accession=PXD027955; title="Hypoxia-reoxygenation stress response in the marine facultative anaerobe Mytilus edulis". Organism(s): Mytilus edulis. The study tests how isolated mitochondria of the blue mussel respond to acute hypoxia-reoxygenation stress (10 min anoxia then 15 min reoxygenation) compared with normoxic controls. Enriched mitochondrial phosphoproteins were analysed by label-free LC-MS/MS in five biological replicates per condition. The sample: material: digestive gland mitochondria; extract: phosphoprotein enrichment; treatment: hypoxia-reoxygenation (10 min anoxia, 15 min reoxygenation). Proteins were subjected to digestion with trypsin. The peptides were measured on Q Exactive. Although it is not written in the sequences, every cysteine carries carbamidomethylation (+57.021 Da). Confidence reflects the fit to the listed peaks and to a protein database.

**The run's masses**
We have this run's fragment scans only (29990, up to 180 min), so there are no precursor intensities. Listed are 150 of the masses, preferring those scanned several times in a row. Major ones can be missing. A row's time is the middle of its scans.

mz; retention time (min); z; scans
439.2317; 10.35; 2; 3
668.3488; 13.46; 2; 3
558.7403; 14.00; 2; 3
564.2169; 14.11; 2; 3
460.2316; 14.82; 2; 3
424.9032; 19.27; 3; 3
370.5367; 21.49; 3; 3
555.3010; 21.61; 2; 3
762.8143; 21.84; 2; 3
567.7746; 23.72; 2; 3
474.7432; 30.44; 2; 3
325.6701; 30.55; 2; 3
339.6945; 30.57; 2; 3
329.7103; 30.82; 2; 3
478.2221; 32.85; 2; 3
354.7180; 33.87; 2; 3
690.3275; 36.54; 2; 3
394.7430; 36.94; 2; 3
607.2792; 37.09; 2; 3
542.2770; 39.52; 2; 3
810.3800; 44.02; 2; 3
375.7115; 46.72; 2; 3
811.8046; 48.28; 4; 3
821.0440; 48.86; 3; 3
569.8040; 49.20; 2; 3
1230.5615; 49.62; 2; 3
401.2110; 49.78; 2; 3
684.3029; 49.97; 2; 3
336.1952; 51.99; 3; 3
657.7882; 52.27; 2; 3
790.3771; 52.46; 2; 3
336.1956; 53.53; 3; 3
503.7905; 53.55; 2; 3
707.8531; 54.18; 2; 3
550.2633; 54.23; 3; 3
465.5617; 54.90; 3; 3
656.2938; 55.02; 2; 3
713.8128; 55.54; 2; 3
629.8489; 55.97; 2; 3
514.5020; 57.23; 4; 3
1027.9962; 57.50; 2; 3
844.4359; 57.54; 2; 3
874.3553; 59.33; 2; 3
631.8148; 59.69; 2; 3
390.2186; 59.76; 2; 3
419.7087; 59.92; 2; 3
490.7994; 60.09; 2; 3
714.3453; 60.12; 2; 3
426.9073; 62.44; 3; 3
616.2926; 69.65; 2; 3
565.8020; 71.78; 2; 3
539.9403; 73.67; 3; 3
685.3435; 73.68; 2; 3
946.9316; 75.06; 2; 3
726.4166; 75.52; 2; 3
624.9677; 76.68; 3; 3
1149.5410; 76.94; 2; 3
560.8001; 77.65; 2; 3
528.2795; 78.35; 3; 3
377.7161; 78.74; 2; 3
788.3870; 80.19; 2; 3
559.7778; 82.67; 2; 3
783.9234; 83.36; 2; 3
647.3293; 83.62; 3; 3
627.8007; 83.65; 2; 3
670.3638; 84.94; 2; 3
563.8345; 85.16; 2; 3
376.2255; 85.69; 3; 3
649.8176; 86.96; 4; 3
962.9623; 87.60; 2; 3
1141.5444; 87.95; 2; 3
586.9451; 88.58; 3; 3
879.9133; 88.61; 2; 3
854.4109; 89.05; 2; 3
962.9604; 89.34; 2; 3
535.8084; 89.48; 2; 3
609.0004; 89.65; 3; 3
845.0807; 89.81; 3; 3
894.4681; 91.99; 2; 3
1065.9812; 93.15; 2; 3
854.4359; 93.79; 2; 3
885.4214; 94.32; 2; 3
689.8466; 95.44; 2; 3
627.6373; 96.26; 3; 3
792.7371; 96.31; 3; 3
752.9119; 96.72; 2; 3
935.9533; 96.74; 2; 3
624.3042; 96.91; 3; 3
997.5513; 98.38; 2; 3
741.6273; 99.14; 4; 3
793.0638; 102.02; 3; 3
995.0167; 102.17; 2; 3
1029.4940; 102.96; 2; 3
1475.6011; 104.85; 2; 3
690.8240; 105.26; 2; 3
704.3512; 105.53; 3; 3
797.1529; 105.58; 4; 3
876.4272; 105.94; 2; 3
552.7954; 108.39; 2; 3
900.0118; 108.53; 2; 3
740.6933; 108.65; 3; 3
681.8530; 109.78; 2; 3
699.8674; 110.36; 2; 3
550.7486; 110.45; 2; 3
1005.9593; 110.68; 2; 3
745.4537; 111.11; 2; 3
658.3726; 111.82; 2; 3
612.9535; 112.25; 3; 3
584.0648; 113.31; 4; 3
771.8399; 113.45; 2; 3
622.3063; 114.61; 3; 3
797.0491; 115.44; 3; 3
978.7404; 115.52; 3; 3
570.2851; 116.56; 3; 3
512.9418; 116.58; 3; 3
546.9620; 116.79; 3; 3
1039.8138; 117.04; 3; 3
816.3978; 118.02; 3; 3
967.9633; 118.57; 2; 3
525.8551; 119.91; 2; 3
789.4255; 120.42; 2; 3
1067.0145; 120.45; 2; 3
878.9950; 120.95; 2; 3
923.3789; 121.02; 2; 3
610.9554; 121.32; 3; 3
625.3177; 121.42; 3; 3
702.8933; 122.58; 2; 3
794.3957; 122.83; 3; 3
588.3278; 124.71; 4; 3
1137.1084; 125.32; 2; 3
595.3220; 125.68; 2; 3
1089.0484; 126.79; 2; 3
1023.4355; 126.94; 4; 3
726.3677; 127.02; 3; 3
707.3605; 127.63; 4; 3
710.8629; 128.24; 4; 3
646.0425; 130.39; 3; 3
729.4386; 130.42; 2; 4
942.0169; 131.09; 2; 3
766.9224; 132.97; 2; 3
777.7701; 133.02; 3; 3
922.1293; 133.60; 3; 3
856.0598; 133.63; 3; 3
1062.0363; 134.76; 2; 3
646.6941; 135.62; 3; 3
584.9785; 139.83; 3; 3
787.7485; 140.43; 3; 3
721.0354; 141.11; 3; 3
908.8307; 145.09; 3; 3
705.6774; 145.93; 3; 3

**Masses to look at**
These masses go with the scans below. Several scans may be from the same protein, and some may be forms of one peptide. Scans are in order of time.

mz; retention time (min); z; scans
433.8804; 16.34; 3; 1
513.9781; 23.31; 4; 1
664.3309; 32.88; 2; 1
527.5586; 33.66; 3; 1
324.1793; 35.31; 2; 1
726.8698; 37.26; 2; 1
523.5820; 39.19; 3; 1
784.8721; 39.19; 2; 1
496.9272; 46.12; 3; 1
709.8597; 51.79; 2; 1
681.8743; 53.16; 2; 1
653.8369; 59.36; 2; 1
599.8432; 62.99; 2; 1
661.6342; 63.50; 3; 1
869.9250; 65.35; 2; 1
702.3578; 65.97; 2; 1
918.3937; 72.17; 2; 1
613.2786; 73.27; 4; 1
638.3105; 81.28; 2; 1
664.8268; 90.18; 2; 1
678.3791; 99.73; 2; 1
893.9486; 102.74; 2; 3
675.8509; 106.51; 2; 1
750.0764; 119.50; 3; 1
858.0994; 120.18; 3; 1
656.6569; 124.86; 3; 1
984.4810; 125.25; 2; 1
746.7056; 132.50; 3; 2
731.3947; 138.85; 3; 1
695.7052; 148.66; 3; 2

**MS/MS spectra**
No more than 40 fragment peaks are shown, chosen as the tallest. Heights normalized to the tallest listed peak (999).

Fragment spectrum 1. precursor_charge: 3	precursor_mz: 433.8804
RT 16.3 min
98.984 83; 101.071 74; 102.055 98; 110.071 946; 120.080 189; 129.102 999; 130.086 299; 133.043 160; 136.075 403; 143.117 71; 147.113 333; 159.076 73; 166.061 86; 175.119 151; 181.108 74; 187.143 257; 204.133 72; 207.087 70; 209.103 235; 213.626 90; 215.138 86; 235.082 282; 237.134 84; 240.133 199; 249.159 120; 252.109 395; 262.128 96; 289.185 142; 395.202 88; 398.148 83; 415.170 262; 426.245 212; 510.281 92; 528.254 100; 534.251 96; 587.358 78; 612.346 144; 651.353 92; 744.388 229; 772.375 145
Fragment assignments: 129.102 -> y1-H2O, 110.071 -> H immonium, 136.075 -> Y immonium, 252.109 -> b2, 147.113 -> y1, 130.086 -> y1-NH3, 235.082 -> b2-NH3, 415.170 -> b3, 209.103 -> int(HA), 426.245 -> y4, 133.043 -> C(cam) immonium, 772.375 -> y7, 612.346 -> y6, 289.185 -> y3, 528.254 -> b4, 213.626 -> y4^2, 395.202 -> int(SVHA), 237.134 -> int(VH), 398.148 -> b3-NH3, 181.108 -> int(HA-CO)
Putative IDs:
#1 NHYLCSVHAAK	0.50
#2 NHYICSVHAAK	0.50
I/L variants: identical fragment masses.

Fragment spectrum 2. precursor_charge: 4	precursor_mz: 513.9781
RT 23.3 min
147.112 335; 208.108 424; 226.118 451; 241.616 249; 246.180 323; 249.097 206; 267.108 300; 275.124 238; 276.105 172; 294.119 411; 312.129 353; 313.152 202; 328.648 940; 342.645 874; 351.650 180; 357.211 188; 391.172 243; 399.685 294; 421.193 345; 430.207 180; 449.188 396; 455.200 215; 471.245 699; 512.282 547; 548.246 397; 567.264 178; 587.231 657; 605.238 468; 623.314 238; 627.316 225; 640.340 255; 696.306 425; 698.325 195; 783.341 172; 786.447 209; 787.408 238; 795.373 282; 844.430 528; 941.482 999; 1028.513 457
Fragment assignments: nothing assigned
Putative IDs: no confident match

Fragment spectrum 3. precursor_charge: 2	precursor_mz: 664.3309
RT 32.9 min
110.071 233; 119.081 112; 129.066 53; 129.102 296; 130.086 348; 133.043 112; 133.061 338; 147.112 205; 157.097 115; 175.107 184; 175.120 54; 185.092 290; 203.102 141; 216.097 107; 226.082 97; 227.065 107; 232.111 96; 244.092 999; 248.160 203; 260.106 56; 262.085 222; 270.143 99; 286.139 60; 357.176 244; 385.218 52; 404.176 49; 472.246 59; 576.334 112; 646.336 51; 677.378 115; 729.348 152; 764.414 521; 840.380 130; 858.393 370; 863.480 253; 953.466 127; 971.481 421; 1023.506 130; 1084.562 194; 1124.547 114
Fragment assignments: 244.092 -> b2, 971.481 -> y8, 858.393 -> y7, 130.086 -> y1-NH3, 129.102 -> y1-H2O, 357.176 -> b3, 110.071 -> H immonium, 147.112 -> y1, 248.160 -> y2, 1084.562 -> y9, 729.348 -> y6, 840.380 -> y7-H2O, 953.466 -> y8-H2O, 227.065 -> b2-NH3, 216.097 -> a2, 226.082 -> b2-H2O, 472.246 -> y4, 385.218 -> y3
Putative IDs:
#1 DQLLEEQSHTK	0.99

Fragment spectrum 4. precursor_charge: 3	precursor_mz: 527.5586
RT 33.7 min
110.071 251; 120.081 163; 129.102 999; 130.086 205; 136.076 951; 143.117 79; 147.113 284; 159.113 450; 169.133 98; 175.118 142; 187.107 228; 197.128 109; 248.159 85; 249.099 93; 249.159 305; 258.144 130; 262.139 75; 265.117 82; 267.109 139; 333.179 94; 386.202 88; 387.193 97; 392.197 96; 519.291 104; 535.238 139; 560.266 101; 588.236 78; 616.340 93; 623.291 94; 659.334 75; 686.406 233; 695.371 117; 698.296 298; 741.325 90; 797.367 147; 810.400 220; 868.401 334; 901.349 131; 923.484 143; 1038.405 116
Fragment assignments: 129.102 -> y1-H2O, 136.076 -> Y immonium, 249.159 -> a2, 147.113 -> y1, 110.071 -> H immonium, 130.086 -> y1-NH3, 120.081 -> F immonium, 901.349 -> y7, 1038.405 -> y8, 392.197 -> y3, 741.325 -> y6, 588.236 -> y9^2
Putative IDs:
#1 YIEHHCSFDNMK	0.99

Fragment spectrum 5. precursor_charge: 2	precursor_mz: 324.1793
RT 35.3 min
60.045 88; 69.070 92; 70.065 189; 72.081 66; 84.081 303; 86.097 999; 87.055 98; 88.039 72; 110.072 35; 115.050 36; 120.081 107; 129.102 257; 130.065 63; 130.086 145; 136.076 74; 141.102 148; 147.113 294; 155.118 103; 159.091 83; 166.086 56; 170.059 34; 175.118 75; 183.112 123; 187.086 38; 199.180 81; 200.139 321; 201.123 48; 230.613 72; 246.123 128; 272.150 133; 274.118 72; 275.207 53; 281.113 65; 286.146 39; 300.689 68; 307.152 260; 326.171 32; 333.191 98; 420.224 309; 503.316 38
Fragment assignments: nothing assigned
Putative IDs: unidentified

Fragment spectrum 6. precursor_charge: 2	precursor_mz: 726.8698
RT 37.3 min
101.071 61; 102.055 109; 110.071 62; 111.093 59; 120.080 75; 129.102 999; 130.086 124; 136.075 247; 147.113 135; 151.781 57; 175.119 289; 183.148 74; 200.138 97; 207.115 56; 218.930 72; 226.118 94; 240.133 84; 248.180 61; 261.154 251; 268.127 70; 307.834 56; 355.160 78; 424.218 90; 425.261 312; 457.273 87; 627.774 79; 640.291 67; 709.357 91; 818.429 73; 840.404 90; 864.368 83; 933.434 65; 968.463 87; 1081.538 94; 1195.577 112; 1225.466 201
Fragment assignments: 129.102 -> y1-H2O, 261.154 -> y2, 136.075 -> Y immonium, 147.113 -> y1, 130.086 -> y1-NH3, 1195.577 -> y10, 102.055 -> E immonium, 1081.538 -> y9, 840.404 -> y7, 424.218 -> y3, 968.463 -> y8, 240.133 -> b2-H2O, 355.160 -> b3-NH3, 640.291 -> y5, 101.071 -> Q immonium
Putative IDs:
#1 KENLQLSSEYNK	0.99

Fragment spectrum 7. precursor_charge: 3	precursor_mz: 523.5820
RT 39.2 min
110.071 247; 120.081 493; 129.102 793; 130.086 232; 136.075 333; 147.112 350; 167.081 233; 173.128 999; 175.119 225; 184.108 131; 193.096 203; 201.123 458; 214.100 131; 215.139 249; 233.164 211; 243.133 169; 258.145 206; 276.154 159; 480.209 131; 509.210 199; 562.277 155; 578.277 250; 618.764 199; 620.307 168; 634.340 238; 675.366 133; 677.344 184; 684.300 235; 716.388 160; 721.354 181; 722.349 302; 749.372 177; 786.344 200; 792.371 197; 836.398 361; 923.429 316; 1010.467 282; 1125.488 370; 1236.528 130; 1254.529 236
Fragment assignments: 173.128 -> a2, 129.102 -> y1-H2O, 201.123 -> b2, 1125.488 -> y10, 836.398 -> y7, 147.112 -> y1, 923.429 -> y8, 1010.467 -> y9, 215.139 -> int(LE-CO), 634.340 -> y5, 1254.529 -> y11, 130.086 -> y1-NH3, 258.145 -> y2-H2O, 618.764 -> y11-H2O^2, 749.372 -> y6, 243.133 -> int(LE), 276.154 -> y2, 1236.528 -> y11-H2O
Putative IDs:
#1 LSLEDSSSDTKEEK isolated at M+1	0.99

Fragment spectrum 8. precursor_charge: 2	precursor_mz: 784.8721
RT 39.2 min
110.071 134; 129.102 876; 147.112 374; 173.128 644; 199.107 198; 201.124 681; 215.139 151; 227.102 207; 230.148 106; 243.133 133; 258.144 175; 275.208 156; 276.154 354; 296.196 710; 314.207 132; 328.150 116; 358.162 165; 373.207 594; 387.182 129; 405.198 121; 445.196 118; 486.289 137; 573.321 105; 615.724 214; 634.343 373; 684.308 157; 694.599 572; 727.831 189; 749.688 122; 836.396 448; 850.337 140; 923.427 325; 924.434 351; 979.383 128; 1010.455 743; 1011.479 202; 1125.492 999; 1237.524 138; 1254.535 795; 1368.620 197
Fragment assignments: 1125.492 -> y10, 129.102 -> y1-H2O, 1254.535 -> y11, 1010.455 -> y9, 296.196 -> b3-H2O, 201.124 -> b2, 173.128 -> a2, 836.396 -> y7, 147.112 -> y1, 634.343 -> y5, 276.154 -> y2, 924.434 -> y8 isotope, 923.427 -> y8, 727.831 -> y13^2, 258.144 -> y2-H2O, 358.162 -> int(LED), 684.308 -> y12^2, 215.139 -> int(LE-CO), 1237.524 -> y11-NH3, 243.133 -> int(LE), 314.207 -> b3, 387.182 -> y3-H2O, 405.198 -> y3, 445.196 -> int(SLED), 230.148 -> int(TK)
Putative IDs:
#1 LSLEDSSSDTKEEK isolated at M+1	0.99

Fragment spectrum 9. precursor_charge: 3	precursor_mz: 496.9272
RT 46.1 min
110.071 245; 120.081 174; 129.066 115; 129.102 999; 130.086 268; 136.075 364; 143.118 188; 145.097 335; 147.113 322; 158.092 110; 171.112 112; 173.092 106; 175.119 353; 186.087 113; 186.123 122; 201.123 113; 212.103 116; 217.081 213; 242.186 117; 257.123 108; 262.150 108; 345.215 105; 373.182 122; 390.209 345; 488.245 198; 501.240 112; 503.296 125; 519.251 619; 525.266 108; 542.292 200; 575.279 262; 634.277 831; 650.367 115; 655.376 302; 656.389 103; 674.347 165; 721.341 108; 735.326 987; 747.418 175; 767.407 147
Fragment assignments: 735.326 -> y6, 634.277 -> y5, 519.251 -> y4, 175.119 -> y1, 390.209 -> y3, 655.376 -> b6, 373.182 -> y3-NH3, 242.186 -> b2, 501.240 -> y4-H2O, 158.092 -> y1-NH3
Putative IDs:
#1 LKGIENVTDENTR	0.98

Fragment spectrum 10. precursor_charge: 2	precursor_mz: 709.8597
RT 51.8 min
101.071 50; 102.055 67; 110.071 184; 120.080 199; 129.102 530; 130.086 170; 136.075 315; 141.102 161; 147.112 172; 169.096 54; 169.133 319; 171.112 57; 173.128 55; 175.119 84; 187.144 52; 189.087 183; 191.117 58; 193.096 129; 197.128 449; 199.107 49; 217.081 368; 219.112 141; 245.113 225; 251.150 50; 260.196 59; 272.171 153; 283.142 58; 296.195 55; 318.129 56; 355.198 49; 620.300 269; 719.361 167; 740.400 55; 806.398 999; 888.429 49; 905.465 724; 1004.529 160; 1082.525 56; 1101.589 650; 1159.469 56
Fragment assignments: 806.398 -> y7, 905.465 -> y8, 1101.589 -> y10, 197.128 -> int(PV), 217.081 -> b2, 169.133 -> int(PV-CO), 620.300 -> y5, 189.087 -> a2, 719.361 -> y6, 1004.529 -> y9, 175.119 -> y1, 102.055 -> E immonium, 171.112 -> int(TP-CO), 318.129 -> b3, 296.195 -> int(PVV), 101.071 -> Q immonium, 199.107 -> int(TP), 888.429 -> y8-NH3
Putative IDs:
#1 SETPVVSVTEQSR	0.99

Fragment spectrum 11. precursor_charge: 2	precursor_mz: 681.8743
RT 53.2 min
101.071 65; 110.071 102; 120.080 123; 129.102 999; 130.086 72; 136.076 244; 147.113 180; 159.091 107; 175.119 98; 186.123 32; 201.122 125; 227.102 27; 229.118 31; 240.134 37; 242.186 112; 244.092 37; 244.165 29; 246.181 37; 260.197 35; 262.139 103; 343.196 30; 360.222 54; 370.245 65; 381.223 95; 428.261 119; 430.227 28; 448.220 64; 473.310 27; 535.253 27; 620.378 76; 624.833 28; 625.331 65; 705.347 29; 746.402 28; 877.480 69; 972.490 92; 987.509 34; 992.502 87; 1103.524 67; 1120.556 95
Fragment assignments: 129.102 -> y1-H2O, 147.113 -> y1, 120.080 -> F immonium, 242.186 -> b2, 1120.556 -> y9, 992.502 -> y8, 620.378 -> y5, 130.086 -> y1-NH3, 877.480 -> y7, 1103.524 -> y9-NH3, 101.071 -> Q immonium, 625.331 -> y10^2 isotope, 370.245 -> b3, 360.222 -> y3, 246.181 -> y2, 343.196 -> y3-NH3, 624.833 -> y10^2, 473.310 -> y4
Putative IDs:
#1 LKQDQEFLNVK isolated at M+1	0.99

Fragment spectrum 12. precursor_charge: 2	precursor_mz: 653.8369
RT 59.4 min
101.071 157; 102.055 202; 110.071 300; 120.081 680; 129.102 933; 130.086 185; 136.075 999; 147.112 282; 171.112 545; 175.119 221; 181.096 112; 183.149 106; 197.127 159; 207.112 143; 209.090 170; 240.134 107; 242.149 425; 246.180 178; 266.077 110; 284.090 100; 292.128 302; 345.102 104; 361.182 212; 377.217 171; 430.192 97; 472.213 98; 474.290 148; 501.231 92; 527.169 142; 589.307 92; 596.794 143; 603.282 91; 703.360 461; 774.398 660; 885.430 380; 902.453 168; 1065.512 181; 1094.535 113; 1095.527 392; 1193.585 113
Fragment assignments: 136.075 -> Y immonium, 129.102 -> y1-H2O, 774.398 -> y8, 171.112 -> b2, 703.360 -> y7, 242.149 -> b3, 885.430 -> y9-NH3, 292.128 -> int(YQ), 147.112 -> y1, 130.086 -> y1-NH3, 1065.512 -> y10, 246.180 -> y2, 902.453 -> y9, 101.071 -> Q immonium, 474.290 -> y4, 1193.585 -> y12, 345.102 -> int(GGDD)
Putative IDs:
#1 LGAYQAGGDDIVK	0.99

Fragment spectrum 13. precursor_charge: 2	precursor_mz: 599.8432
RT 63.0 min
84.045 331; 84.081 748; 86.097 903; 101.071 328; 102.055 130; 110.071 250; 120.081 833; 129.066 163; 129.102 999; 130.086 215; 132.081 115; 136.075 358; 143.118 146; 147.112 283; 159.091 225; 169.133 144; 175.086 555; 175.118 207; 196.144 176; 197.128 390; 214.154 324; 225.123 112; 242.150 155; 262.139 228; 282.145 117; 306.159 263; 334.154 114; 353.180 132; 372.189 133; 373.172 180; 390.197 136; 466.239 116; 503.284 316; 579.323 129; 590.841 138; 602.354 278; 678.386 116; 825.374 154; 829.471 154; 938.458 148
Fragment assignments: 129.102 -> y1-H2O, 86.097 -> L/I immonium, 84.081 -> K-NH3 immonium, 84.045 -> Q-NH3 immonium, 101.071 -> a1, 214.154 -> a2, 503.284 -> y4, 147.112 -> y1, 602.354 -> y5, 262.139 -> y2, 130.086 -> y1-NH3, 373.172 -> y3-NH3, 242.150 -> b2, 829.471 -> y7, 590.841 -> p-H2O^2, 390.197 -> y3, 372.189 -> y3-H2O, 353.180 -> b3-NH3, 579.323 -> b5-H2O, 466.239 -> b4-H2O, 678.386 -> b6-H2O, 225.123 -> b2-NH3
Putative IDs:
#1 QIQNIVLQDK	0.99

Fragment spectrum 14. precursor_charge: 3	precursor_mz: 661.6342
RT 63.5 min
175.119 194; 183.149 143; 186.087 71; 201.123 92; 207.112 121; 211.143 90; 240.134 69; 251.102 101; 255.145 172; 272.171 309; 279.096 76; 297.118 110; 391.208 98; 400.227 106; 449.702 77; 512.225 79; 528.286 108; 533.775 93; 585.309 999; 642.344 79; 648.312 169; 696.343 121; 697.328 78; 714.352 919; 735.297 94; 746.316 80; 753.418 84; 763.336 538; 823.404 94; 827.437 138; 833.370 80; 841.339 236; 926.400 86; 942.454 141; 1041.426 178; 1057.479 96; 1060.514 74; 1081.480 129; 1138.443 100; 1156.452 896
Fragment assignments: 585.309 -> y5, 714.352 -> y6, 1156.452 -> b9, 763.336 -> b6, 272.171 -> y2, 175.119 -> y1, 1041.426 -> b8, 255.145 -> y2-NH3, 648.312 -> b5, 942.454 -> y8, 827.437 -> y7, 696.343 -> y6-H2O, 207.112 -> a2, 528.286 -> y4, 400.227 -> y3, 251.102 -> int(DY-CO), 1138.443 -> b9-H2O, 391.208 -> b3, 926.400 -> b7, 746.316 -> b6-NH3, 697.328 -> y6-NH3, 279.096 -> int(DY), 186.087 -> int(GQ)
Putative IDs:
#1 SFRQEDYDDLEGQQPR	0.99

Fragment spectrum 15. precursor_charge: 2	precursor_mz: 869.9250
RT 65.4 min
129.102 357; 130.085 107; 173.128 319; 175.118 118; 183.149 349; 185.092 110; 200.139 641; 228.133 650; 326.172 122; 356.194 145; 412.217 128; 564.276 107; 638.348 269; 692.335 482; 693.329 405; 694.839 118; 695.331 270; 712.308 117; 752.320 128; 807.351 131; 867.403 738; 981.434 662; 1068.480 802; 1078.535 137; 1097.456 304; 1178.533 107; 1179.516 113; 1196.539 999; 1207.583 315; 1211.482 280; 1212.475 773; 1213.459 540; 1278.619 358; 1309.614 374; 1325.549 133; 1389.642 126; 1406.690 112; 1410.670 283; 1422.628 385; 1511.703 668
Fragment assignments: 1196.539 -> y10, 1068.480 -> y9, 867.403 -> y7, 1511.703 -> y13, 981.434 -> y8, 228.133 -> b2, 200.139 -> a2, 1309.614 -> y11, 1410.670 -> y12, 412.217 -> b4-H2O, 175.118 -> y1, 1179.516 -> y10-NH3, 1178.533 -> y10-H2O
Putative IDs:
#1 VQTTIQSNPMAETYR	0.99

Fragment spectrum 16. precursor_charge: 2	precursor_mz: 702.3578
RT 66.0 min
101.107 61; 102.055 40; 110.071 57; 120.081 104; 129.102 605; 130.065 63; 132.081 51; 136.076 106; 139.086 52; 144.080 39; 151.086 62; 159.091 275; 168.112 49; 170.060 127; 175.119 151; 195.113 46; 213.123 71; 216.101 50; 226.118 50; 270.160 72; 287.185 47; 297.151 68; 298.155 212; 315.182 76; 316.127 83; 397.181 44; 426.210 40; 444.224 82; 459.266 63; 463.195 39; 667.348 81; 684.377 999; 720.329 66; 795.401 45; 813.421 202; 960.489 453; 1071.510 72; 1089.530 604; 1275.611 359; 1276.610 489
Fragment assignments: 684.377 -> y6, 1089.530 -> y9, 1276.610 -> y10 isotope, 960.489 -> y8, 1275.611 -> y10, 159.091 -> W immonium, 298.155 -> b2-NH3, 813.421 -> y7, 175.119 -> y1, 120.081 -> F immonium, 316.127 -> int(WE), 444.224 -> b3, 667.348 -> y6-NH3, 315.182 -> b2, 720.329 -> b5, 459.266 -> y4, 101.107 -> a1, 226.118 -> int(PQ), 287.185 -> a2, 397.181 -> int(PQGN), 102.055 -> E immonium, 426.210 -> b3-H2O, 463.195 -> int(WEF)
Putative IDs:
#1 KWEFEPQGNIR	0.99

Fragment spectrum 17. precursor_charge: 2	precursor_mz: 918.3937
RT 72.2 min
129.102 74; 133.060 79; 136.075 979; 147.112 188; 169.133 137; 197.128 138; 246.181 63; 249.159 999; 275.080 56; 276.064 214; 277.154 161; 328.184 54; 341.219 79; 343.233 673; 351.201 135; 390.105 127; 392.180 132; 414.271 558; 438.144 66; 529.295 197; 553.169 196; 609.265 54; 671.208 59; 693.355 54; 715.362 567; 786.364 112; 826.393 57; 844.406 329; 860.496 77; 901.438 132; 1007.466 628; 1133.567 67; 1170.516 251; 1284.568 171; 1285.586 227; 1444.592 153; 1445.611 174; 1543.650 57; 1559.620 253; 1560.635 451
Fragment assignments: 249.159 -> a2, 136.075 -> Y immonium, 343.233 -> y3, 1007.466 -> y9, 715.362 -> y7, 414.271 -> y4, 1560.635 -> y13 isotope, 844.406 -> y8, 1559.620 -> y13, 1170.516 -> y10, 276.064 -> int(DC), 529.295 -> y5, 553.169 -> int(DCNY), 147.112 -> y1, 1284.568 -> y11, 277.154 -> b2, 1444.592 -> y12, 197.128 -> int(PV), 169.133 -> int(PV-CO), 392.180 -> b3, 390.105 -> int(DCN), 129.102 -> y1-H2O, 438.144 -> int(CNY), 246.181 -> y2, 826.393 -> y8-H2O, 275.080 -> int(CN)
Putative IDs:
#1 YIDCNYYEGEDAPVK	0.99

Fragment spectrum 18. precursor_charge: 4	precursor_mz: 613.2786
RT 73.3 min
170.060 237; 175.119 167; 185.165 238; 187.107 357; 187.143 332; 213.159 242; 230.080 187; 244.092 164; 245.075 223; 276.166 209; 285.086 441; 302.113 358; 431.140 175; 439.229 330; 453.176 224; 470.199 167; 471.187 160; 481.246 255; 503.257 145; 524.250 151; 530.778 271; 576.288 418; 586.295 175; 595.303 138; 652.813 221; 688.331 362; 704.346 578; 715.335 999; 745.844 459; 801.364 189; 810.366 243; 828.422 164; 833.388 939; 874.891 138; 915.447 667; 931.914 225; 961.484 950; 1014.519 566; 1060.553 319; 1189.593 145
Fragment assignments: nothing assigned
Putative IDs: unknown

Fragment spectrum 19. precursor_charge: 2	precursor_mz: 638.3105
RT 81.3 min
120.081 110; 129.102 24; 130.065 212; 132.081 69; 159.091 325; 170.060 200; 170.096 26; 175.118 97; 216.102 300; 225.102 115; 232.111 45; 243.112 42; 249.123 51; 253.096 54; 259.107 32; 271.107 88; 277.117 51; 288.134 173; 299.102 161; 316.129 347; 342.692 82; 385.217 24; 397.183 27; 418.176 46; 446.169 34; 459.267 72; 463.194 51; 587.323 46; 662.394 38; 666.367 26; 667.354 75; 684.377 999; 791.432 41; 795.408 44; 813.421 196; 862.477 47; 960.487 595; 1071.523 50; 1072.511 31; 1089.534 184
Against scan 16, this peptide measures about 128.09 Da lighter. Shared peaks include scan 16's y1, y4, y6, y7, y8 and y9. Moved by the same mass: that scan's b3 to 316.129 (b2 here).
Fragment assignments: 684.377 -> y6, 960.487 -> y8, 316.129 -> b2, 159.091 -> W immonium, 813.421 -> y7, 1089.534 -> y9, 288.134 -> a2, 120.081 -> F immonium, 175.118 -> y1, 342.692 -> y6^2, 667.354 -> y6-NH3, 459.267 -> y4, 277.117 -> int(EF), 249.123 -> int(EF-CO), 463.194 -> b3, 1071.523 -> y9-H2O, 587.323 -> y5, 795.408 -> y7-H2O, 259.107 -> int(EF-H2O), 1072.511 -> y9-NH3, 397.183 -> int(PQGN), 385.217 -> y3-NH3
Putative IDs:
#1 WEFEPQGNIR	0.99

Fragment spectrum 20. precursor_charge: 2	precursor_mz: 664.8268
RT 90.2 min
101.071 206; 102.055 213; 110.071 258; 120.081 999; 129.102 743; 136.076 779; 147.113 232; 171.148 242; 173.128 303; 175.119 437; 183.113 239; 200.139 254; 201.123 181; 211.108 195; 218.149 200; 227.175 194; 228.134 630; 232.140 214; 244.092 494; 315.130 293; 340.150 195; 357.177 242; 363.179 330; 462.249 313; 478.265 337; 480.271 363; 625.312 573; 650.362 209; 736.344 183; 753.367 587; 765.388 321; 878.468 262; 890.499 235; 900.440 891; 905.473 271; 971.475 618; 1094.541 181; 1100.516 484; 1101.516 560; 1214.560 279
Fragment assignments: 120.081 -> F immonium, 900.440 -> y7, 136.076 -> Y immonium, 228.134 -> b2, 971.475 -> y8, 753.367 -> y6, 625.312 -> y5, 1101.516 -> y9 isotope, 244.092 -> int(NE), 1100.516 -> y9, 175.119 -> y1, 363.179 -> y3, 462.249 -> y4, 315.130 -> int(NEA), 1214.560 -> y10, 200.139 -> a2, 357.177 -> b3, 232.140 -> y2, 102.055 -> E immonium, 101.071 -> Q immonium, 340.150 -> b3-NH3, 211.108 -> b2-NH3, 736.344 -> y6-NH3
Putative IDs:
#1 INEAFQYVMGR isolated at M+1	0.99

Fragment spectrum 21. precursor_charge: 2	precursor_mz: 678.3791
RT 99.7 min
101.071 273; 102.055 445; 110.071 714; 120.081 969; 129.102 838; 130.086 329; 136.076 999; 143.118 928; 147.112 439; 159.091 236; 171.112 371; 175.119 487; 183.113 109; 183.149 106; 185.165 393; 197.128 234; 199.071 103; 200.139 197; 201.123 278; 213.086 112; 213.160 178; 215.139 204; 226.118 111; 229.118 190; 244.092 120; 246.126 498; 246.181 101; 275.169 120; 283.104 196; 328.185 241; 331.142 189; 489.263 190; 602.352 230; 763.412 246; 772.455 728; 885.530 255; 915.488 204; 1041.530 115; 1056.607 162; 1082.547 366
Fragment assignments: 143.118 -> a2, 129.102 -> y1-H2O, 772.455 -> y7, 102.055 -> E immonium, 147.112 -> y1, 171.112 -> b2, 130.086 -> y1-NH3, 101.071 -> Q immonium, 885.530 -> y8, 602.352 -> y5, 489.263 -> y4, 1056.607 -> y10, 246.181 -> y2
Putative IDs:
#1 GIEGNLGLLDQVK	0.99

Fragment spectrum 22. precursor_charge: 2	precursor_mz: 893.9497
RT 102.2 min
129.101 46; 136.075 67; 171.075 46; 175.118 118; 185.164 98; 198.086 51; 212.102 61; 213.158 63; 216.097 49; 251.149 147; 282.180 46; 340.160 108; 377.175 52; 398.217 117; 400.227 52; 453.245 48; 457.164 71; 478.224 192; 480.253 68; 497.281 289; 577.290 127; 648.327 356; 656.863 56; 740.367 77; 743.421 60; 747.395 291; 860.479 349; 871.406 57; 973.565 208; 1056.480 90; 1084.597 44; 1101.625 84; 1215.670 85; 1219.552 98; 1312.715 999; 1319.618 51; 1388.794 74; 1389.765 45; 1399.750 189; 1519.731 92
Fragment assignments: nothing assigned
Putative IDs: no reliable match
Several fragments fit a peptide of similar m/z: VISLTDDTSKVSLVYGQMNEPPGAR [z=3] - 175.118 -> y1, 213.158 -> b2, 400.227 -> y4, 497.281 -> y5, 740.367 -> y7, 871.406 -> y8, 1219.552 -> y11

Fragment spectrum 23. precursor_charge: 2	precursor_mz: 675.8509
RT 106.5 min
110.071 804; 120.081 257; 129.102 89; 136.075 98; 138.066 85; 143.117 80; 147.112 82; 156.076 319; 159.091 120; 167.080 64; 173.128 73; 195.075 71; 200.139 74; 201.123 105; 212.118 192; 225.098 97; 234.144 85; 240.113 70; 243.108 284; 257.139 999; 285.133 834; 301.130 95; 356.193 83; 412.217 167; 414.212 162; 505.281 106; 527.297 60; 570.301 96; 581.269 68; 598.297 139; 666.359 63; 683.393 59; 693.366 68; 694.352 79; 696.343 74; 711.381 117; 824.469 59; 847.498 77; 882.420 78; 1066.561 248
Fragment assignments: 257.139 -> a2, 285.133 -> b2, 110.071 -> H immonium, 156.076 -> y1, 243.108 -> y2, 120.081 -> F immonium, 1066.561 -> y9, 412.217 -> int(PSIN), 414.212 -> int(INW), 598.297 -> int(PSINW), 159.091 -> W immonium, 711.381 -> int(PSINWL), 201.123 -> int(SI), 225.098 -> y2-H2O, 301.130 -> int(NW), 138.066 -> y1-H2O, 356.193 -> y3, 882.420 -> b7, 696.343 -> b6, 173.128 -> int(SI-CO), 527.297 -> int(INWL)
Putative IDs:
#1 HFPSINWLISH	0.99

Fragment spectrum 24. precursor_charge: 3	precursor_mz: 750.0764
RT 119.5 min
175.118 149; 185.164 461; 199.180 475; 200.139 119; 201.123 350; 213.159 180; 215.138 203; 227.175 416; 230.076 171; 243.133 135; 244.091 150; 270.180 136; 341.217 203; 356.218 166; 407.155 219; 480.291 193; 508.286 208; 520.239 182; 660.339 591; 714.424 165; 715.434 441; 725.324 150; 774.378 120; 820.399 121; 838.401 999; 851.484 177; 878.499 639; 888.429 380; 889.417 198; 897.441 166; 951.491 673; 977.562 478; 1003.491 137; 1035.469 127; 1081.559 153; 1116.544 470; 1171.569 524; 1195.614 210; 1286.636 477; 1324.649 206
Fragment assignments: 838.401 -> b9, 951.491 -> b10, 878.499 -> y7, 1171.569 -> b12, 977.562 -> y8, 715.434 -> y6, 888.429 -> b17^2, 407.155 -> int(YEN), 508.286 -> b5, 341.217 -> int(NIL), 480.291 -> a5, 520.239 -> int(YENI), 230.076 -> int(GGD), 820.399 -> b9-H2O
Putative IDs:
#1 IGSHITGGDIYGVVYENILVK isolated at M+1	0.90

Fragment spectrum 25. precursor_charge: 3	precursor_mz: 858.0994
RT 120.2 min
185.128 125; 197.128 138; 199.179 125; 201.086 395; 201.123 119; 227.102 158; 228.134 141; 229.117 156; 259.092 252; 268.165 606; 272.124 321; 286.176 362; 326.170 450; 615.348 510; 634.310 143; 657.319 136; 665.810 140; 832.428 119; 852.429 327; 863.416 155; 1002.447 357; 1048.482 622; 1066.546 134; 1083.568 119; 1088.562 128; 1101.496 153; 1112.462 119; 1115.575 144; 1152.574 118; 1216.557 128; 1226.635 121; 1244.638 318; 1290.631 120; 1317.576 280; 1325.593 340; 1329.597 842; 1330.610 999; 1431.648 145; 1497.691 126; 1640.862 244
Fragment assignments: 615.348 -> y5, 201.086 -> b2, 852.429 -> y15^2, 272.124 -> b3, 1066.546 -> y19^2, 1152.574 -> y10
Putative IDs:
#1 EAAAPVELSPFGLHSGM[Oxidation]FVPTLER isolated at M+1	0.80
#2 other	0.20

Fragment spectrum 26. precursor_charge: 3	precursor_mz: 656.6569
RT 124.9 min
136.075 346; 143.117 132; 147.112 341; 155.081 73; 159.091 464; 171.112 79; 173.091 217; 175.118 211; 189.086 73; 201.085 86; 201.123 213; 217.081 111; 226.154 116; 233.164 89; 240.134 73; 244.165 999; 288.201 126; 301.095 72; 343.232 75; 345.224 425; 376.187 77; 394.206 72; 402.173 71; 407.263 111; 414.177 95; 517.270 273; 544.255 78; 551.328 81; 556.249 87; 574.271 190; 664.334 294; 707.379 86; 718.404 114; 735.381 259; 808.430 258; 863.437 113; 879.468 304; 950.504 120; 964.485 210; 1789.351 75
Fragment assignments: 159.091 -> W immonium, 147.112 -> y1, 879.468 -> y7, 808.430 -> y6, 950.504 -> y8, 407.263 -> y3, 414.177 -> b4-H2O, 556.249 -> b6-H2O, 707.379 -> y5, 301.095 -> b3-H2O, 402.173 -> int(TNW)
Putative IDs:
#1 CASIAAVSEEAATNWFIK	0.90

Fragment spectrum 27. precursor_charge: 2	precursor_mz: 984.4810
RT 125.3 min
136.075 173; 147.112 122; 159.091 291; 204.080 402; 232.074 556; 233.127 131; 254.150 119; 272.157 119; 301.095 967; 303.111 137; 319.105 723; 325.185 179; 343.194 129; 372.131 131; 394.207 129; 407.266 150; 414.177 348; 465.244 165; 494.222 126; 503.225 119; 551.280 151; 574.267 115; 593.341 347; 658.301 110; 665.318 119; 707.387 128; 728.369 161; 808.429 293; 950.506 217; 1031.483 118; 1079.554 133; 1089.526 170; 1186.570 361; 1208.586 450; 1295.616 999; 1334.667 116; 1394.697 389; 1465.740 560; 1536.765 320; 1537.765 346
The same neutral mass as scan 26, at another charge and at about the same time. The peaks in common include that scan's y1, y3, y5, y6 and y8.
Fragment assignments: 1295.616 -> y11, 301.095 -> b3-H2O, 319.105 -> b3, 1465.740 -> y13, 232.074 -> b2, 1208.586 -> y10, 204.080 -> a2, 1394.697 -> y12, 414.177 -> b4-H2O, 593.341 -> y4, 1537.765 -> y14 isotope, 1536.765 -> y14, 808.429 -> y6, 159.091 -> W immonium, 950.506 -> y8, 407.266 -> y3, 1079.554 -> y9, 343.194 -> int(ASIA), 707.387 -> y5, 147.112 -> y1, 503.225 -> b5, 574.267 -> b6
Putative IDs:
#1 CASIAAVSEEAATNWFIK	0.99

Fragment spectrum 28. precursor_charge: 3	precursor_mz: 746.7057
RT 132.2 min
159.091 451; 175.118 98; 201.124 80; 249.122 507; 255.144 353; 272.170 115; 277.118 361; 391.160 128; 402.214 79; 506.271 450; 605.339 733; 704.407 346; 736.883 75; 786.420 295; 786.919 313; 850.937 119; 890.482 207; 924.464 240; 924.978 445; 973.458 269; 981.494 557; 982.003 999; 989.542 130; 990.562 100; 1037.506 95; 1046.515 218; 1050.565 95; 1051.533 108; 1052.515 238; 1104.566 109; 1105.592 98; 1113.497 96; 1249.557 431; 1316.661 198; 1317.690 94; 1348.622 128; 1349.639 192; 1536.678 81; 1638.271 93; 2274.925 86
Fragment assignments: 982.003 -> y16^2 isotope, 605.339 -> y5, 981.494 -> y16^2, 249.122 -> a2, 159.091 -> W immonium, 506.271 -> y4, 1249.557 -> b10, 277.118 -> b2, 255.144 -> y2-NH3, 704.407 -> y6, 786.919 -> y13^2 isotope, 786.420 -> y13^2, 924.464 -> y15^2, 890.482 -> y7, 1316.661 -> y11, 391.160 -> b3, 1348.622 -> b11, 850.937 -> y14^2, 272.170 -> y2, 175.118 -> y1, 1037.506 -> y17-NH3^2, 402.214 -> y3-NH3, 736.883 -> y12^2
Putative IDs:
#1 FENFEVRPDDVWVVSFPR	0.99

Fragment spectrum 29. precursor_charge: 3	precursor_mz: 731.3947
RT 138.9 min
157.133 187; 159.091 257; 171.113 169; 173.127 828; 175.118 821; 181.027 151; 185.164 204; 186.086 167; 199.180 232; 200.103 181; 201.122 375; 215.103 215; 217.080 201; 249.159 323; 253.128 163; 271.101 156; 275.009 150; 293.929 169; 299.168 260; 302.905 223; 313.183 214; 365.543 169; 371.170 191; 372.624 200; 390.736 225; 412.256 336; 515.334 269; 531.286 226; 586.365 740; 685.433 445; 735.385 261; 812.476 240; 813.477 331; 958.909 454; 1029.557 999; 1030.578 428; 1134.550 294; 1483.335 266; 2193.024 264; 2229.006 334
Fragment assignments: 1029.557 -> y9, 175.118 -> y1, 586.365 -> y5, 685.433 -> y6, 412.256 -> b5, 515.334 -> y4, 299.168 -> int(QVA), 313.183 -> b4, 157.133 -> a2
Putative IDs:
#1 AIAGVIGGSYSSVSEQVANLLR isolated at M+1	0.90

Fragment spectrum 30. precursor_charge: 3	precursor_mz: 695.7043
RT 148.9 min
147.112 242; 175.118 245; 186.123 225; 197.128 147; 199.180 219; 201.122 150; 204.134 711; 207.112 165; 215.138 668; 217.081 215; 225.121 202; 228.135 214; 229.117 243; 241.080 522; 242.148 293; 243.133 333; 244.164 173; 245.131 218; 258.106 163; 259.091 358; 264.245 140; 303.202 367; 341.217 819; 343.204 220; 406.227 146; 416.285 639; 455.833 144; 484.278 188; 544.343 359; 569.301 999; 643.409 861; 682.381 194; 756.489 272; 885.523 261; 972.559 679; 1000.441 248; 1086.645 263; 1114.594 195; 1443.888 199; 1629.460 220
Fragment assignments: 643.409 -> y6, 341.217 -> int(IVQ), 204.134 -> y2, 215.138 -> a2, 416.285 -> y4, 241.080 -> int(EE-H2O), 303.202 -> y3, 544.343 -> y5, 259.091 -> int(EE), 243.133 -> b2, 242.148 -> int(LQ), 756.489 -> y7, 1000.441 -> b8, 147.112 -> y1, 186.123 -> y2-H2O, 217.081 -> int(SE), 228.135 -> int(VQ), 225.121 -> b2-H2O, 484.278 -> b4, 258.106 -> int(QE), 201.122 -> int(LS)
Putative IDs:
#1 EILQEEEELSEIVQLVGK	0.99

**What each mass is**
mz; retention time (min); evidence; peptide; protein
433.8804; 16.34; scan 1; NHYLCSVHAAK (I or L uncertain); DHRS1 (A0A8S3VG04)
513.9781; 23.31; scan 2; unknown; -
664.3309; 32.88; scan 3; DQLLEEQSHTK; Sarcolemmal membrane-associated protein (A0A8S3VAH1)
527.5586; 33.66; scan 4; YIEHHCSFDNMK; Sulfotransferase domain-containing protein (A0A8S3R715)
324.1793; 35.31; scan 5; unknown; -
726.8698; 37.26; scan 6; KENLQLSSEYNK; Sarcolemmal membrane-associated protein (A0A8S3VAH1)
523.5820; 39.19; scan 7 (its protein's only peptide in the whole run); LSLEDSSSDTKEEK isolated at M+1; Serine/threonine-protein phosphatase 6 regulatory subunit 1,Serine/threonine-protein phosphatase 6 regulatory subunit 3 (A0A8S3T6W0) (rests on one peptide)
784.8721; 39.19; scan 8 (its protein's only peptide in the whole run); LSLEDSSSDTKEEK isolated at M+1; Serine/threonine-protein phosphatase 6 regulatory subunit 1,Serine/threonine-protein phosphatase 6 regulatory subunit 3 (A0A8S3T6W0) (rests on one peptide)
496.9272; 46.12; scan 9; LKGIENVTDENTR; Sulfotransferase domain-containing protein (A0A8S3R715)
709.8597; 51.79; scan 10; SETPVVSVTEQSR; ITSN (A0A8S3VCP9)
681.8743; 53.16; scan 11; LKQDQEFLNVK isolated at M+1; ITSN (A0A8S3VCP9)
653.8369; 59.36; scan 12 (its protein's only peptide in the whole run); LGAYQAGGDDIVK; RP-L1 (A0A8S3SEF2) (rests on one peptide)
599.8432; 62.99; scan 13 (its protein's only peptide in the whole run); QIQNIVLQDK; Acyl-coenzyme A oxidase (A0A8S3V3H2) (rests on one peptide)
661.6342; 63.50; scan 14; SFRQEDYDDLEGQQPR; Presenilin (A0A8S3STJ9)
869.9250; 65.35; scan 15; VQTTIQSNPMAETYR; ITSN (A0A8S3VCP9)
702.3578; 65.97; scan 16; KWEFEPQGNIR; H(+)-transporting two-sector ATPase (A0A8S3S9G9)
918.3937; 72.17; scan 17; YIDCNYYEGEDAPVK; NADH dehydrogenase [ubiquinone] 1 beta subcomplex subunit 10 (A0A8S3SAQ3)
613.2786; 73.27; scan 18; unknown; -
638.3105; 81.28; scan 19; WEFEPQGNIR; H(+)-transporting two-sector ATPase (A0A8S3S9G9)
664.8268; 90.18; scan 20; INEAFQYVMGR isolated at M+1; Quinone oxidoreductase-like protein 2,Quinone oxidoreductase-like protein 2 homolog (A0A8S3QGF2)
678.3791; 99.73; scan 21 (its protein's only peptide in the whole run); GIEGNLGLLDQVK; NLGN (A0A8S3RRM5) (rests on one peptide)
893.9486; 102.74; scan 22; unknown; -
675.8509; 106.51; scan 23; HFPSINWLISH; H(+)-transporting two-sector ATPase (A0A8S3S9G9)
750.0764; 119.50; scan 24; IGSHITGGDIYGVVYENILVK isolated at M+1; H(+)-transporting two-sector ATPase (A0A8S3S9G9)
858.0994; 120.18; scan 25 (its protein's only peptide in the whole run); EAAAPVELSPFGLHSGM[Oxidation]FVPTLER isolated at M+1 (uncertain); Acyl-coenzyme A oxidase (A0A8S3V3H2), if the peptide is right (rests on one peptide)
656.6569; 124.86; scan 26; CASIAAVSEEAATNWFIK; NADH dehydrogenase [ubiquinone] 1 beta subcomplex subunit 10 (A0A8S3SAQ3)
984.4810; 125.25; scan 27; CASIAAVSEEAATNWFIK; NADH dehydrogenase [ubiquinone] 1 beta subcomplex subunit 10 (A0A8S3SAQ3)
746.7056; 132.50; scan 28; FENFEVRPDDVWVVSFPR; Sulfotransferase domain-containing protein (A0A8S3R715)
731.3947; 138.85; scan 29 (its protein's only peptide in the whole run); AIAGVIGGSYSSVSEQVANLLR isolated at M+1; GRM3 (A0A8S3S369) (rests on one peptide)
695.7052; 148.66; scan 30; EILQEEEELSEIVQLVGK; H(+)-transporting two-sector ATPase (A0A8S3S9G9)

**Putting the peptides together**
- Scans 3 and 6: 2 peptides of Sarcolemmal membrane-associated protein (MEDL_66426, A0A8S3VAH1). These scans cover residues 584-594 and 719-730 of its 846 residues.
- Scans 4, 9 and 28: 3 peptides of Sulfotransferase domain-containing protein (MEDL_15578, A0A8S3R715). These scans cover residues 113-125, 149-166 and 325-336 of its 420 residues.
- Scans 10, 11 and 15: 3 peptides of ITSN (MEDL_66664, A0A8S3VCP9). These scans cover residues 529-554 and 900-912 of its 1680 residues.
- Scans 16, 19, 23, 24 and 30: 5 peptides of H(+)-transporting two-sector ATPase (MEDL_28798, A0A8S3S9G9). These scans cover residues 138-169, 382-392 and 419-436 of its 466 residues.
- Scans 17, 26 and 27: 2 peptides of NADH dehydrogenase [ubiquinone] 1 beta subcomplex subunit 10 (MEDL_31146, A0A8S3SAQ3). These scans cover residues 91-123 of its 155 residues.